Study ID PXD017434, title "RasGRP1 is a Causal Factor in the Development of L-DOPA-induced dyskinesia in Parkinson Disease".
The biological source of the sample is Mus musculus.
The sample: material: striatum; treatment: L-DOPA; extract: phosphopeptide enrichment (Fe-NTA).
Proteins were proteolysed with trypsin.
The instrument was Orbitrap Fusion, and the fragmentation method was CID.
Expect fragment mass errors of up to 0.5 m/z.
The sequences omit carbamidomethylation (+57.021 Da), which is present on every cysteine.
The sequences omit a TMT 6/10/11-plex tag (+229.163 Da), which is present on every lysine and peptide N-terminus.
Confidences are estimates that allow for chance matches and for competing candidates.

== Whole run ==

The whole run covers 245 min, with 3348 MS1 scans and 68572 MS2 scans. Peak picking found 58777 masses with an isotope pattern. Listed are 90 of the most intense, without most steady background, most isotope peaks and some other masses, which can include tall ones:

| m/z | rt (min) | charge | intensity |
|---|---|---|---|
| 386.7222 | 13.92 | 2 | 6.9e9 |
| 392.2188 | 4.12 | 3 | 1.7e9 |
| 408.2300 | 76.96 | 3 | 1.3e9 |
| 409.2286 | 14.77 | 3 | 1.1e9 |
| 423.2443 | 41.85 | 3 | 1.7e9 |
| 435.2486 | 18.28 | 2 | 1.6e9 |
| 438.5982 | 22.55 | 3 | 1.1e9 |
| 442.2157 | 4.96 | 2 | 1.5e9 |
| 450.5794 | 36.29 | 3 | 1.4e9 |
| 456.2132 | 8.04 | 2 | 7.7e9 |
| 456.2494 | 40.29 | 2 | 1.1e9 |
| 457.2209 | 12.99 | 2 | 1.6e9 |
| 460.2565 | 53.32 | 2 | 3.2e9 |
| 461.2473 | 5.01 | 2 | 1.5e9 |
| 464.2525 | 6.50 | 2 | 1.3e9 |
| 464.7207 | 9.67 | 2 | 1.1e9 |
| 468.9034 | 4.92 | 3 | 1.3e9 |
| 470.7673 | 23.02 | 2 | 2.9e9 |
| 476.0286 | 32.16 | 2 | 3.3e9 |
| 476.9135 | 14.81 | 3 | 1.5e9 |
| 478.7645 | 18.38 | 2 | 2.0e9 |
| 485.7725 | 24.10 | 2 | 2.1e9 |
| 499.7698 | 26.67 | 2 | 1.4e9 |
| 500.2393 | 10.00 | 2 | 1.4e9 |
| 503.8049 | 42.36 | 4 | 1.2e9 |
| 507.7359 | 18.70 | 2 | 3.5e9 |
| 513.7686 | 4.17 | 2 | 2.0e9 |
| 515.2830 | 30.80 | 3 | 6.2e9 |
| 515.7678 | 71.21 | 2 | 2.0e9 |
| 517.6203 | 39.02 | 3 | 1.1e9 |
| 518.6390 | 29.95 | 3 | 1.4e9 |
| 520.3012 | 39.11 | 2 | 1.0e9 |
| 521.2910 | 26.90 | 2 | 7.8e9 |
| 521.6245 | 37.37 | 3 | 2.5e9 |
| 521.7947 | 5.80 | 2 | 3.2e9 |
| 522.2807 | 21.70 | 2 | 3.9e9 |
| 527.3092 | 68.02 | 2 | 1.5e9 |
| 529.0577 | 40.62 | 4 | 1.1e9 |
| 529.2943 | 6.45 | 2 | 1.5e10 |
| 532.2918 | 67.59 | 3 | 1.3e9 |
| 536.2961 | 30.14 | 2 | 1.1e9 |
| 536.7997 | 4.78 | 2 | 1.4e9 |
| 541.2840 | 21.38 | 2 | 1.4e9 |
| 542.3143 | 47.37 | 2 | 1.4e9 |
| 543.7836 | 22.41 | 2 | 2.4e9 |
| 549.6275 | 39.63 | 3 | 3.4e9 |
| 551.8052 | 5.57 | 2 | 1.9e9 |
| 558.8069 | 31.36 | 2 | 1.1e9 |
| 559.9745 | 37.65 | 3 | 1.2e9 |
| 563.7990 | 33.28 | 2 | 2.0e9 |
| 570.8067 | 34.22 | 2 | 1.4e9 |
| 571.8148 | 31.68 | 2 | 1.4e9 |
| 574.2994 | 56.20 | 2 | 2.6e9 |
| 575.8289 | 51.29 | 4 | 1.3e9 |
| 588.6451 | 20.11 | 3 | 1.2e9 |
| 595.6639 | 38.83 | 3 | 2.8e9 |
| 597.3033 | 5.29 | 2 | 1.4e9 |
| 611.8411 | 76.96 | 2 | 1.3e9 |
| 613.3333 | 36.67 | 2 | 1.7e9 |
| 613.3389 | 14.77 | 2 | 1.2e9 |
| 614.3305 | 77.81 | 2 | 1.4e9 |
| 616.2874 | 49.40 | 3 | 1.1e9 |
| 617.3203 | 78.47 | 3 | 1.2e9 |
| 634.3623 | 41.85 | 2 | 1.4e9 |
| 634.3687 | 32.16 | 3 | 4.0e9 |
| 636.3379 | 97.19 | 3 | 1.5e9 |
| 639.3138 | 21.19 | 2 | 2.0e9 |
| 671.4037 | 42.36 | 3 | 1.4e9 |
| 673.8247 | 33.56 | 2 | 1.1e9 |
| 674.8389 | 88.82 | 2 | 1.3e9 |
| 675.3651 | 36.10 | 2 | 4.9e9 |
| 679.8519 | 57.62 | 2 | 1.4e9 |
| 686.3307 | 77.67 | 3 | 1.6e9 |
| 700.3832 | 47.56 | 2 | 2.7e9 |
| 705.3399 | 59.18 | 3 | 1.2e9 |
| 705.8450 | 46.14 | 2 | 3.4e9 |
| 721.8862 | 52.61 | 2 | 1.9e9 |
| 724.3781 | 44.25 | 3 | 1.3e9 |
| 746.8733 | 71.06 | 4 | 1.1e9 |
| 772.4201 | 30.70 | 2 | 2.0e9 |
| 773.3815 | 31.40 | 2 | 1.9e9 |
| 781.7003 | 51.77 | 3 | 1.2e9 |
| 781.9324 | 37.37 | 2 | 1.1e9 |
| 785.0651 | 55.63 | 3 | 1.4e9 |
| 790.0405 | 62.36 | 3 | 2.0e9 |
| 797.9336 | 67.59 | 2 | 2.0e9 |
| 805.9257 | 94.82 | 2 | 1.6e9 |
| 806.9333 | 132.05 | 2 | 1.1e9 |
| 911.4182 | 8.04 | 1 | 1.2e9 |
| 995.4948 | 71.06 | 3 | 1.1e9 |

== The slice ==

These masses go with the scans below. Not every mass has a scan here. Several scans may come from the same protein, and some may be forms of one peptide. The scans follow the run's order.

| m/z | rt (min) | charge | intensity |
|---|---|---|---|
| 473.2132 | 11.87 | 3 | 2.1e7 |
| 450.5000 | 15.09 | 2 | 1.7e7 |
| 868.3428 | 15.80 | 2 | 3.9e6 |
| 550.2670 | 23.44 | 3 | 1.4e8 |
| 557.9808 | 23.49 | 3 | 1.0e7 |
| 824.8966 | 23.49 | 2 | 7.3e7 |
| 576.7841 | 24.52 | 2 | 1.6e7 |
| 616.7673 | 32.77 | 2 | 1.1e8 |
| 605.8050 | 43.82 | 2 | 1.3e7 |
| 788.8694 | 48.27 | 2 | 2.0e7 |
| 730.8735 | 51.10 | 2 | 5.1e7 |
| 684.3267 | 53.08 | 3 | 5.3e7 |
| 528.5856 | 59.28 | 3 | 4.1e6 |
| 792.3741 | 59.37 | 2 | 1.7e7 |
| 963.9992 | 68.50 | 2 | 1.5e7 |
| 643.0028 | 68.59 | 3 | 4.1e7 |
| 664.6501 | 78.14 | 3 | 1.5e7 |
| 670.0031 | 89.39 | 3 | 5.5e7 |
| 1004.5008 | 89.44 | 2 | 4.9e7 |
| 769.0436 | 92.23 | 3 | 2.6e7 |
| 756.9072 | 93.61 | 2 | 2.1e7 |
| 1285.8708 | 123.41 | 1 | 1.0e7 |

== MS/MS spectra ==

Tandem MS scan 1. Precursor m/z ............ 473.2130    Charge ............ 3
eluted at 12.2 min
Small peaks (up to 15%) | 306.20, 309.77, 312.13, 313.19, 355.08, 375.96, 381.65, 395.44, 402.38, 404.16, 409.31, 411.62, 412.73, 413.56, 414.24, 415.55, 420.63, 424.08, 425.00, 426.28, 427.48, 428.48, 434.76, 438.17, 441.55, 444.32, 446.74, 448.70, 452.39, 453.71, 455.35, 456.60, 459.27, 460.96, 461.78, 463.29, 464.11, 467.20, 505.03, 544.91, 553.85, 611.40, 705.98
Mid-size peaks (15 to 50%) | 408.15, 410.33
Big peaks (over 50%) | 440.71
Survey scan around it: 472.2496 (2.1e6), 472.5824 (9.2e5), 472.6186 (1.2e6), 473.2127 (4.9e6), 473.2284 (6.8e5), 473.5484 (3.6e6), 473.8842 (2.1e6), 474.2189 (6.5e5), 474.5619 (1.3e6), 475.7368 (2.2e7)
Call: HLCS(ph)PSDHR
Confidence: 0.98
What each peak is:
312.13	y2
355.08	b4-H3PO4^2
440.71	prec-H3PO4^3
505.03	b7-H3PO4^2
553.85	b7^2
611.40	y5

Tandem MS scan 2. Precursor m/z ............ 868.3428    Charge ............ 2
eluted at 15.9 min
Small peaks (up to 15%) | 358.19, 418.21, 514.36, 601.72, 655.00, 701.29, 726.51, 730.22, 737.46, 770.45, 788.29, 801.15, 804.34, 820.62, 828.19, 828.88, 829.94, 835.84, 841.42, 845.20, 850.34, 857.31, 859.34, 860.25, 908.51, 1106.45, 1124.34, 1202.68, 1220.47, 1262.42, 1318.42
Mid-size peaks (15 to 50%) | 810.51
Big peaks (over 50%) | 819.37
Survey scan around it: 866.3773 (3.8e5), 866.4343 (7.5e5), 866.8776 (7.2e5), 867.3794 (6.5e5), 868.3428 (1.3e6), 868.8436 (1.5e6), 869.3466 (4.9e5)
Call: QSS(ph)SEQCSDGEGR
Confidence: 0.55
Other possibilities: QS(ph)SSEQCSDGEGR - 0.30; QSSS(ph)EQCSDGEGR - 0.05
What each peak is for the leading candidate:
418.21	y4
514.36	b3-H3PO4
730.22	b5-H3PO4
810.51	b5-H2O
819.37	prec-H3PO4^2
828.19	b5
859.34	prec-H2O^2
1124.34	y10
1220.47	b9-H3PO4
1318.42	b9

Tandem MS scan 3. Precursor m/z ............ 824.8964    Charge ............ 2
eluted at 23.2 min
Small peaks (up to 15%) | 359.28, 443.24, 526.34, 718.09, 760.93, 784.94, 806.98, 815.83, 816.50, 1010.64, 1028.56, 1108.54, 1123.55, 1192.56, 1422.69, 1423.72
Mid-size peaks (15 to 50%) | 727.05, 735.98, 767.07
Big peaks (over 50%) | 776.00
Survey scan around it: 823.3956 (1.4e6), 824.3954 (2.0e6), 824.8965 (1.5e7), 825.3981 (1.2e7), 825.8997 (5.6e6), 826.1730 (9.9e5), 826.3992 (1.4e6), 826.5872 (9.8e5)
Call: GSS(ph)PKQS(ph)PSR
Confidence: 0.80
Other possibilities: GS(ph)SPKQS(ph)PSR - 0.10
What each peak is for the leading candidate:
359.28	y3
443.24	b3-H3PO4
526.34	y4
776.00	prec-H3PO4^2
815.83	prec-H2O^2
1010.64	y7-H3PO4
1108.54	y7
1123.55	b6
1192.56	b7-H3PO4

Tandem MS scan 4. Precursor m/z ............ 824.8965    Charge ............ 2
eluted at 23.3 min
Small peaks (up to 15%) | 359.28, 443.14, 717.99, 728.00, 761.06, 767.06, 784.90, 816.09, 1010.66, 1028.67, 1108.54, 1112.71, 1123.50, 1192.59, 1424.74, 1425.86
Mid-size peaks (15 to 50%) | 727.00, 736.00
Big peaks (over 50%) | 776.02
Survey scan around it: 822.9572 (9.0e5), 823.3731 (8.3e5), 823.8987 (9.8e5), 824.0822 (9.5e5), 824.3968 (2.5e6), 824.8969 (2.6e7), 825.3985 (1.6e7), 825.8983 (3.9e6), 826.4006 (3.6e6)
Call: GSS(ph)PKQS(ph)PSR
Confidence: 0.70
Other possibilities: GS(ph)SPKQS(ph)PSR - 0.10; GSS(ph)PKQSPS(ph)R - 0.05
What each peak is for the leading candidate:
359.28	y3
443.14	b3-H3PO4
776.02	prec-H3PO4^2
816.09	prec-H2O^2
1010.66	y7-H3PO4
1108.54	y7
1123.50	b6
1192.59	b7-H3PO4

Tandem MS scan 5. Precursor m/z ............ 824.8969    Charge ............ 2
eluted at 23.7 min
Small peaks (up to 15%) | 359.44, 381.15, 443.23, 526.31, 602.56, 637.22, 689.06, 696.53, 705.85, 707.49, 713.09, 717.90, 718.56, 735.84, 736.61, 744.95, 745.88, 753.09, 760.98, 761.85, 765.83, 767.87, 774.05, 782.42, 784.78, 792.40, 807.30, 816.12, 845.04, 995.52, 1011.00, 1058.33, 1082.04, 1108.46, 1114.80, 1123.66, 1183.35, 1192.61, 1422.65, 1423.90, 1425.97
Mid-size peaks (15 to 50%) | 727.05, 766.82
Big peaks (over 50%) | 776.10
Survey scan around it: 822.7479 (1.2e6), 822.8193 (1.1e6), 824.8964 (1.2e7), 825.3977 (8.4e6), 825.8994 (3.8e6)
Call: GSS(ph)PKQS(ph)PSR
Confidence: 0.85
Other possibilities: GS(ph)SPKQS(ph)PSR - 0.15
What each peak is for the leading candidate:
443.23	b3-H3PO4
776.10	prec-H3PO4^2
816.12	prec-H2O^2
1108.46	y7
1192.61	b7-H3PO4

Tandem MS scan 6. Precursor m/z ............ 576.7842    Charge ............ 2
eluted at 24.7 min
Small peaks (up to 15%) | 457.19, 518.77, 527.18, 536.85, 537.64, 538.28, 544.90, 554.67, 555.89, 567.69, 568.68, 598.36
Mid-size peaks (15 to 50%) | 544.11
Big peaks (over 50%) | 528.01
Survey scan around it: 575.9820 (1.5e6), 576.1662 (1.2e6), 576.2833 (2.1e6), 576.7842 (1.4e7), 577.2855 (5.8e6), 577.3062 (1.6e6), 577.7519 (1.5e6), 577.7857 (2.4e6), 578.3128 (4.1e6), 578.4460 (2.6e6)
Call: SAS(ph)APASPR
Confidence: 0.55
Other possibilities: S(ph)ASAPASPR - 0.35
What each peak is for the leading candidate:
457.19	b3-H3PO4
528.01	prec-H3PO4^2

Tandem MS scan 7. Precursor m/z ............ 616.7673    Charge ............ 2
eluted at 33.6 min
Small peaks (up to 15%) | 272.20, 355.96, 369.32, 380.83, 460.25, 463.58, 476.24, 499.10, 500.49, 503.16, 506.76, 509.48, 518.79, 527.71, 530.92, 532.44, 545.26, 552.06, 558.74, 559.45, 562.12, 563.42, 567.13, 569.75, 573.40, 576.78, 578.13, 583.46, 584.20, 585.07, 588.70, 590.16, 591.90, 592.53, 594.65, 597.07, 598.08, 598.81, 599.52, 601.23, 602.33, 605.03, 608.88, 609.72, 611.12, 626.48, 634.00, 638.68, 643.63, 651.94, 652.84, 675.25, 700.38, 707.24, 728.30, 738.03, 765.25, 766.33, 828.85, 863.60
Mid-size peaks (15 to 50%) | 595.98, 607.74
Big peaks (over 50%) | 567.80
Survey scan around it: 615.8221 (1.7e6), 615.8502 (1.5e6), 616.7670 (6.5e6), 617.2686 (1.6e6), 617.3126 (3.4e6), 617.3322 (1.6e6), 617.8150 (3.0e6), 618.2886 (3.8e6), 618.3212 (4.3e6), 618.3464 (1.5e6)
Call: S(ph)ASAPAS(ph)PR
Confidence: 0.75
Other possibilities: SAS(ph)APAS(ph)PR - 0.10
What each peak is for the leading candidate:
272.20	y2
369.32	a1
509.48	y5-H3PO4
567.80	prec-H3PO4^2
590.16	y5-NH3
607.74	prec-H2O^2
626.48	b4
765.25	y7
766.33	y7+i
863.60	b7-H3PO4

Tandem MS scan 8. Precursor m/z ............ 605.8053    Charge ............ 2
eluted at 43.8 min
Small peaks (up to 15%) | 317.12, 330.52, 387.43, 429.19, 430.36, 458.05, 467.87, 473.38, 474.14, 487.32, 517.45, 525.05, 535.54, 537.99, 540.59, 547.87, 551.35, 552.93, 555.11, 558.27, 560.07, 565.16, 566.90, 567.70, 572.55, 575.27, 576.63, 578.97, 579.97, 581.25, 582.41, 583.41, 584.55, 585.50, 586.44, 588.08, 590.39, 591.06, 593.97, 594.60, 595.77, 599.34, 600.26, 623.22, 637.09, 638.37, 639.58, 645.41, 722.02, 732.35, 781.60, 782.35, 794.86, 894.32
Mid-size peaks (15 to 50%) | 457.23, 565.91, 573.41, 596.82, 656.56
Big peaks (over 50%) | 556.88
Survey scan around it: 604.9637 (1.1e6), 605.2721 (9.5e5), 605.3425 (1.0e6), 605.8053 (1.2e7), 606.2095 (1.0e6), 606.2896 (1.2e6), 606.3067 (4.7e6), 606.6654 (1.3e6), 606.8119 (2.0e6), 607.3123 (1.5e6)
Call: TGS(ph)PELAAR
Confidence: 0.90
Other possibilities: T(ph)GSPELAAR - 0.05
What each peak is for the leading candidate:
457.23	b3-H3PO4
458.05	b3-H3PO4+i
556.88	prec-H3PO4^2
596.82	prec-H2O^2
656.56	y6
894.32	b6

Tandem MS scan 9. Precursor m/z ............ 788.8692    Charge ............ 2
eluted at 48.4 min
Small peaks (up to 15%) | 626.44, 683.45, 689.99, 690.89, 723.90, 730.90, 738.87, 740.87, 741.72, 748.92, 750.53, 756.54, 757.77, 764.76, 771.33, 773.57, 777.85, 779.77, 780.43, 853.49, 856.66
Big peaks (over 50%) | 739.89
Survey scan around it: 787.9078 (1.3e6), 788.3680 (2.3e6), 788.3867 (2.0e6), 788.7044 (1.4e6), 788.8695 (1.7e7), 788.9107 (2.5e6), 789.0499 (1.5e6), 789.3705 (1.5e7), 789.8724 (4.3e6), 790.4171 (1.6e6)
Call: AAGQS(ph)FSQGTTGR
Confidence: 0.50
What each peak is:
626.44	b5-H3PO4
739.89	prec-H3PO4^2

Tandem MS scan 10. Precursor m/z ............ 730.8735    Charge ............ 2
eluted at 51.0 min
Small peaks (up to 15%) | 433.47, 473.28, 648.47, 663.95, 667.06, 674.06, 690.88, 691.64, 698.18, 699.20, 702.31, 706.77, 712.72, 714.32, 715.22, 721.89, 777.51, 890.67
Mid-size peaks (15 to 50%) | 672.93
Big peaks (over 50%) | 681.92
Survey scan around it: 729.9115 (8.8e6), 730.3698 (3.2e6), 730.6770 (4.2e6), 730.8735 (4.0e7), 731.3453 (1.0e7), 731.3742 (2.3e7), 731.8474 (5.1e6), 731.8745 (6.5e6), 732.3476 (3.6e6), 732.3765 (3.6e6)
Call: S(ph)SSLESQGK
Confidence: 0.40
Other possibilities: SSS(ph)LESQGK - 0.30; SS(ph)SLESQGK - 0.25
What each peak is for the leading candidate:
473.28	b3-H3PO4
648.47	y4
681.92	prec-H3PO4^2
721.89	prec-H2O^2
890.67	y6

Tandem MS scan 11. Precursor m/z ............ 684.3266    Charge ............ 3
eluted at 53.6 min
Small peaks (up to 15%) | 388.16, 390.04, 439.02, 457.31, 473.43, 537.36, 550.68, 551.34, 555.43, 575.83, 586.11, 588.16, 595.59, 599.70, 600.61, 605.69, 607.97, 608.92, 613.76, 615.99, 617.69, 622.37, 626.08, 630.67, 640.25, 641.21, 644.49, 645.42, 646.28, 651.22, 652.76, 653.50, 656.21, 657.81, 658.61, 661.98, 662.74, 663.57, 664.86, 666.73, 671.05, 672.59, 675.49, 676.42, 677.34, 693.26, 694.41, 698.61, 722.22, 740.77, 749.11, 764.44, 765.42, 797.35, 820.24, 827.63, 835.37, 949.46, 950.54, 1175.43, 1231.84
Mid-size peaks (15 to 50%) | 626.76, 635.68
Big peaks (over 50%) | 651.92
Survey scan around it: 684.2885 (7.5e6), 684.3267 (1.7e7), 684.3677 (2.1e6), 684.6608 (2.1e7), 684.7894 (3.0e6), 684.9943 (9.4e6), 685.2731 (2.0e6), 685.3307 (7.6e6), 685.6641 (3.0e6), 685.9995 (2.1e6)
Call: TGS(ph)QHGPQNAAAATFQR
Confidence: 0.80
Other possibilities: T(ph)GSQHGPQNAAAATFQR - 0.15
What each peak is for the leading candidate:
595.59	b10-H3PO4^2
608.92	b9^2
630.67	b11-H3PO4^2
635.68	b10-H2O^2 or b10-NH3^2
644.49	b10^2
651.92	prec-H3PO4^3
666.73	b12-H3PO4^2
675.49	y6-H2O
693.26	y6
764.44	y7
820.24	b5

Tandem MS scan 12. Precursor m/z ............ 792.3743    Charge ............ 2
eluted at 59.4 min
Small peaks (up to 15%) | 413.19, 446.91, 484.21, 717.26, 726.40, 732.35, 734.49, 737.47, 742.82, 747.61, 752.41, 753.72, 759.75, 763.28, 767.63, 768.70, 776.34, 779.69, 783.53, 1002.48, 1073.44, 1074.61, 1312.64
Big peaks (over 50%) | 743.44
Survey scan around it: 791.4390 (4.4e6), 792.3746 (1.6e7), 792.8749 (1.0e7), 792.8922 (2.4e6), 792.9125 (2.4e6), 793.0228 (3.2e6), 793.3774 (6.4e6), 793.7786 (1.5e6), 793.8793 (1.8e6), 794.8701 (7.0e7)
Call: GGS(ph)APEGAAYAAPR
Confidence: 0.90
What each peak is:
413.19	b3-H3PO4
484.21	b4-H3PO4
743.44	prec-H3PO4^2
776.34	y8
783.53	prec-H2O^2
1002.48	y10
1073.44	y11
1074.61	y11+i
1312.64	b12

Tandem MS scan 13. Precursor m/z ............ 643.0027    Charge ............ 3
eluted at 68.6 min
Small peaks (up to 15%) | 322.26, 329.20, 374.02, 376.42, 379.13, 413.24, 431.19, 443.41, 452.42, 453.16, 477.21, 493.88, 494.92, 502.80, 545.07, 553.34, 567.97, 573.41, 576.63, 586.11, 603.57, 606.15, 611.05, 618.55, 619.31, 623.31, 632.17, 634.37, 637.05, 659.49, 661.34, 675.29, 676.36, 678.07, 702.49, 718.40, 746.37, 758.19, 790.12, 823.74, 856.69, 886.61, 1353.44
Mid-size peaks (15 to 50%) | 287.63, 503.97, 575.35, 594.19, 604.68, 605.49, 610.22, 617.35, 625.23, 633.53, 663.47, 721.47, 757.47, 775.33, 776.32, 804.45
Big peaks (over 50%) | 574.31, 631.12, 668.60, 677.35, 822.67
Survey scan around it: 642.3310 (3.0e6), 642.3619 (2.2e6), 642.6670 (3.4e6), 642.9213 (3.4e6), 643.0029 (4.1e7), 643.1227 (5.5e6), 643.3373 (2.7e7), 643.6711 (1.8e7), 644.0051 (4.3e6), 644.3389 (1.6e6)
Call: GGS(ph)PLTTTQGGSPTK
Confidence: 0.98
What each peak is:
376.42	y1
443.41	y7-H2O^2
452.42	y7^2
477.21	y2
493.88	y8-H2O^2
502.80	y8^2
503.97	b8-H2O^2
553.34	y9^2
567.97	b9-H2O^2
574.31	y3
575.35	y3+i
576.63	b9^2
623.31	b5-H3PO4
637.05	prec-H2O^3
661.34	y4
668.60	b12-H2O^2
677.35	b12^2
718.40	y5
721.47	b5
757.47	y6-H2O
775.33	y6
804.45	b6-H2O
822.67	b6
823.74	b6+i
886.61	y7-NH3

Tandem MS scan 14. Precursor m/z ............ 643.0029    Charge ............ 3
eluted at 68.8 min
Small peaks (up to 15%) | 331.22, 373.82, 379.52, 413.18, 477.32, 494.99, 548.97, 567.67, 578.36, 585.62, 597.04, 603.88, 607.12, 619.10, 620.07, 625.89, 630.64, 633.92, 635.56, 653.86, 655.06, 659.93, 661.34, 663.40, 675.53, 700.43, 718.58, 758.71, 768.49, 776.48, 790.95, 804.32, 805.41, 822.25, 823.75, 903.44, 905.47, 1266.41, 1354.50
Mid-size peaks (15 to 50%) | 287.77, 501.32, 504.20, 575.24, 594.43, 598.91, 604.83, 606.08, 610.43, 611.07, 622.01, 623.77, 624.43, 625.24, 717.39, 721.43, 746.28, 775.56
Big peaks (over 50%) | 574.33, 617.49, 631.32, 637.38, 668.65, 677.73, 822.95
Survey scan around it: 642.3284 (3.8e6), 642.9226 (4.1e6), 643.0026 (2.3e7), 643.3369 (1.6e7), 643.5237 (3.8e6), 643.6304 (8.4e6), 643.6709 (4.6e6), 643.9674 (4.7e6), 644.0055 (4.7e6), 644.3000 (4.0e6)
The same precursor as scan 13 and at about the same time. Recurring here: scan 13's b5, b12^2, y2, y3, y4 and y6.
Call: GGS(ph)PLTTTQGGSPTK
Confidence: 0.99
What each peak is:
287.77	y3^2
413.18	b3-H3PO4 or b7-H3PO4^2
477.32	y2
574.33	y3
575.24	y3+i
603.88	y10^2
610.43	prec-H3PO4^3
633.92	b11^2
637.38	prec-H2O^3
661.34	y4
668.65	b12-H2O^2
677.73	b12^2
721.43	b5
775.56	y6
903.44	y7
905.47	b7-H2O
1266.41	b11

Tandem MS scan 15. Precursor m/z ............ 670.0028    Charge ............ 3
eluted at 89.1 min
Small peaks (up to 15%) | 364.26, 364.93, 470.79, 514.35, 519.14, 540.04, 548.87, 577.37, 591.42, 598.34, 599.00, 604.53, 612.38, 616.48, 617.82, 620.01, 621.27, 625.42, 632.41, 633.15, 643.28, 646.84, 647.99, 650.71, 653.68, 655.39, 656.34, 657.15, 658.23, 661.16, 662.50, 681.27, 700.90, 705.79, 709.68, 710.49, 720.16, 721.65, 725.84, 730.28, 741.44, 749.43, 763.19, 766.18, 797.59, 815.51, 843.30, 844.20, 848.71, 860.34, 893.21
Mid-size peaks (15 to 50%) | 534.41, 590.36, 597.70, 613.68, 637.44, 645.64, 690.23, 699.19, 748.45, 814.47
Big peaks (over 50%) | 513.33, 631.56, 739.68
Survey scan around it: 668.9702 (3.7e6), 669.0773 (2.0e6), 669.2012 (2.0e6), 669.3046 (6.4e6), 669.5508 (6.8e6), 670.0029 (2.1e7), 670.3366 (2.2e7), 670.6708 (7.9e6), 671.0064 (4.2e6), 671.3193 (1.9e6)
Call: TSTAPSS(ph)PGVDSVPLQR
Confidence: 0.90
Other possibilities: TSTAPS(ph)SPGVDSVPLQR - 0.05
What each peak is for the leading candidate:
513.33	y4
514.35	y4+i
534.41	y10^2
590.36	b4
591.42	b4+i
597.70	b10^2
617.82	y11^2
637.44	prec-H3PO4^3
655.39	b11^2
709.68	y13^2
739.68	b13-H2O^2
814.47	y7
815.51	y7+i

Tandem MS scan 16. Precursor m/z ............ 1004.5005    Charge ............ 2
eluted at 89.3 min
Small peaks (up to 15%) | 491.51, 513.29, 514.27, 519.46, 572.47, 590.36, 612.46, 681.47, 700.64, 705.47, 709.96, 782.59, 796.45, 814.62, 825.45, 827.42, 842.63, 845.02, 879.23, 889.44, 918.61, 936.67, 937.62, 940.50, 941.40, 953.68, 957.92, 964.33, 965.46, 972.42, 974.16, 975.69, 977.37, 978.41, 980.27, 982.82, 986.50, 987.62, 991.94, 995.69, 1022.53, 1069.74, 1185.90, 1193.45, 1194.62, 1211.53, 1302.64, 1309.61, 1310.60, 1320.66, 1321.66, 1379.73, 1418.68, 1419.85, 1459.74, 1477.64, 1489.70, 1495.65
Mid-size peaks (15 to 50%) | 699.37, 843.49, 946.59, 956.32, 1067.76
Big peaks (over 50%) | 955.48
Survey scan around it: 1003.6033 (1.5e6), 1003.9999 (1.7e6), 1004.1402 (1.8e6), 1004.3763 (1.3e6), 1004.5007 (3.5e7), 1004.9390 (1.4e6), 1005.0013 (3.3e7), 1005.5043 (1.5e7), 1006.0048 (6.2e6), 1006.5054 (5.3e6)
The same neutral mass as scan 15, in a different charge state and at about the same time. Shared peaks include scan 15's b4, y4 and y7.
Call: TSTAPSS(ph)PGVDSVPLQR
Confidence: 0.80
Other possibilities: TSTAPS(ph)SPGVDSVPLQR - 0.15
What each peak is for the leading candidate:
513.29	y4
514.27	y4+i
519.46	b3
590.36	b4
699.37	y6
814.62	y7
843.49	b7-H3PO4
940.50	b8-H3PO4
955.48	prec-H3PO4^2
995.69	prec-H2O^2
1067.76	y10
1211.53	b11-H3PO4
1309.61	b11
1310.60	b11+i
1320.66	y13-H3PO4
1418.68	y13
1419.85	y13+i
1477.64	b13-H2O
1495.65	b13

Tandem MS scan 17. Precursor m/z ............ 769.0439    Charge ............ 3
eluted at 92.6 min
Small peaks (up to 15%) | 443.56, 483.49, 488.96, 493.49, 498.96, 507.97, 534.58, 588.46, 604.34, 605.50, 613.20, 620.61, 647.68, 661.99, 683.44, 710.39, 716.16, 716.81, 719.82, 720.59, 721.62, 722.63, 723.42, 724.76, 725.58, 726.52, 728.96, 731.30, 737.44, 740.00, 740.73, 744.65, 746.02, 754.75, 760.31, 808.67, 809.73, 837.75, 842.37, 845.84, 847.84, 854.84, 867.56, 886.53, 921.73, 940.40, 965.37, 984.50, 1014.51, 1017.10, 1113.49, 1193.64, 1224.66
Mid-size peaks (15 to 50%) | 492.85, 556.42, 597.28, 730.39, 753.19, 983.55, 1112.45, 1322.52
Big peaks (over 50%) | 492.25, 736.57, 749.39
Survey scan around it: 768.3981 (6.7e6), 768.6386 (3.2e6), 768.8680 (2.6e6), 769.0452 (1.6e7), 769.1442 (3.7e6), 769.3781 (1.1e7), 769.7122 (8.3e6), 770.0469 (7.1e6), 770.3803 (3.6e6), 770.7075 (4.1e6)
Call: SLSQS(ph)QGDPLPPAHTGTFR
Confidence: 0.55
Other possibilities: SLS(ph)QSQGDPLPPAHTGTFR - 0.20; S(ph)LSQSQGDPLPPAHTGTFR - 0.15
What each peak is for the leading candidate:
492.25	y9^2
556.42	b9-H3PO4^2
597.28	y11^2 or y16^3
683.44	y13^2
736.57	prec-H3PO4^3
842.37	b6-H3PO4
886.53	y8
940.40	b6
983.55	y9
984.50	y9+i
1014.51	b8-H3PO4
1017.10	b18-H3PO4^2
1112.45	b8
1113.49	b8+i
1193.64	y11
1224.66	b10-H3PO4
1322.52	b10

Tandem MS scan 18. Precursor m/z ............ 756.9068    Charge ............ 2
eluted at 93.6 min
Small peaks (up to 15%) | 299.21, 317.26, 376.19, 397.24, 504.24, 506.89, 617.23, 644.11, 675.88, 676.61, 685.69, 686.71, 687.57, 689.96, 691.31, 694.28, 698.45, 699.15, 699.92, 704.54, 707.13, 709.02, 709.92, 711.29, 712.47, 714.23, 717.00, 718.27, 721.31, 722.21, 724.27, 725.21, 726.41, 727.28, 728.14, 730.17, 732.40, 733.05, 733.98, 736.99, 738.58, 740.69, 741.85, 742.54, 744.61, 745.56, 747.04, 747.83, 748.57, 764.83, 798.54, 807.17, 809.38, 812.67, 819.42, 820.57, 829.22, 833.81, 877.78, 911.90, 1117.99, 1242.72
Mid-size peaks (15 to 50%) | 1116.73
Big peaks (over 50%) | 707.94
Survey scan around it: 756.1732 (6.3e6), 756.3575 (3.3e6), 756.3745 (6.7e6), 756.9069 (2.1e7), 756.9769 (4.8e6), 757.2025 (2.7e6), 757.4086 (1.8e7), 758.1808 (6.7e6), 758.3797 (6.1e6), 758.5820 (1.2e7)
Call: S(ph)PSIDSIQK
Confidence: 0.98
What each peak is:
376.19	y1
397.24	b1
504.24	y2
694.28	b4
704.54	y4
707.94	prec-H3PO4^2
711.29	b5-H3PO4
712.47	b5-H3PO4+i
747.83	prec-H2O^2
809.38	b5
819.42	y5
820.57	y5+i
1116.73	y8

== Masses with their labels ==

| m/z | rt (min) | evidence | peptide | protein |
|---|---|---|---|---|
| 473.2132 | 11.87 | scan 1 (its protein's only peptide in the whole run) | HLCS(ph)PSDHR | Srsf12 (rests on one peptide) |
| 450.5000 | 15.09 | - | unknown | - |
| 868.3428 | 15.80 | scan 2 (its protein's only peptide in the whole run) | QSS(ph)SEQCSDGEGR (site uncertain) | Tbc1d4 (rests on one peptide) |
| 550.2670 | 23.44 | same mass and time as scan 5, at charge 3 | GSS(ph)PKQS(ph)PSR (site uncertain) | Ctnnd2 |
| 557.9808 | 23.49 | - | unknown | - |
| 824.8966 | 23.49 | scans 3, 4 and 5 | GSS(ph)PKQS(ph)PSR (site uncertain) | Ctnnd2 |
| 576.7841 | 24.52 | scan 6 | SAS(ph)APASPR (site uncertain) | Ctnnd2 |
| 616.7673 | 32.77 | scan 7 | S(ph)ASAPAS(ph)PR (site uncertain) | Ctnnd2 |
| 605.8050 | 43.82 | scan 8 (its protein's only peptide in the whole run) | TGS(ph)PELAAR (site uncertain) | Igsf9b (rests on one peptide) |
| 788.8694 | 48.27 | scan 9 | AAGQS(ph)FSQGTTGR (uncertain) | Ctnnd2, if the peptide is right |
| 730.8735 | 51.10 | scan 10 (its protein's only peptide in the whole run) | S(ph)SSLESQGK (site uncertain) | Frmd4a (rests on one peptide) |
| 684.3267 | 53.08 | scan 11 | TGS(ph)QHGPQNAAAATFQR (site uncertain) | Ctnnd2 |
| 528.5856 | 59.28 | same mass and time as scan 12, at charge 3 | GGS(ph)APEGAAYAAPR | Ctnnd2 |
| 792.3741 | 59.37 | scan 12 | GGS(ph)APEGAAYAAPR | Ctnnd2 |
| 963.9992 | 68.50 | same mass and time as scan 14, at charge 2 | GGS(ph)PLTTTQGGSPTK | Ctnnd2 |
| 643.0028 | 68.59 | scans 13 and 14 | GGS(ph)PLTTTQGGSPTK | Ctnnd2 |
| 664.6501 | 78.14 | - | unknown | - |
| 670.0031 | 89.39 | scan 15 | TSTAPSS(ph)PGVDSVPLQR (site uncertain) | Ctnnd2 |
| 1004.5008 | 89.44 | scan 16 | TSTAPSS(ph)PGVDSVPLQR (site uncertain) | Ctnnd2 |
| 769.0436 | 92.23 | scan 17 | SLSQS(ph)QGDPLPPAHTGTFR (site uncertain) | Ctnnd2 |
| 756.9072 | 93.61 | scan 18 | S(ph)PSIDSIQK | Ctnnd2 (or a close relative) |
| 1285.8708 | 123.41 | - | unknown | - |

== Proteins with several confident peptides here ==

- Scans 3, 4, 5, 6, 7, 11, 12, 13, 14, 15, 16, 17 and 18: 8 peptides of Catenin delta-2 (Ctnnd2, O35927). These scans cover residues 262-276, 280-303, 433-485, 529-537 and 1092-1100 of its 1247 residues. 1 of the peptides could also come from a close relative. Scan 9 may belong here too.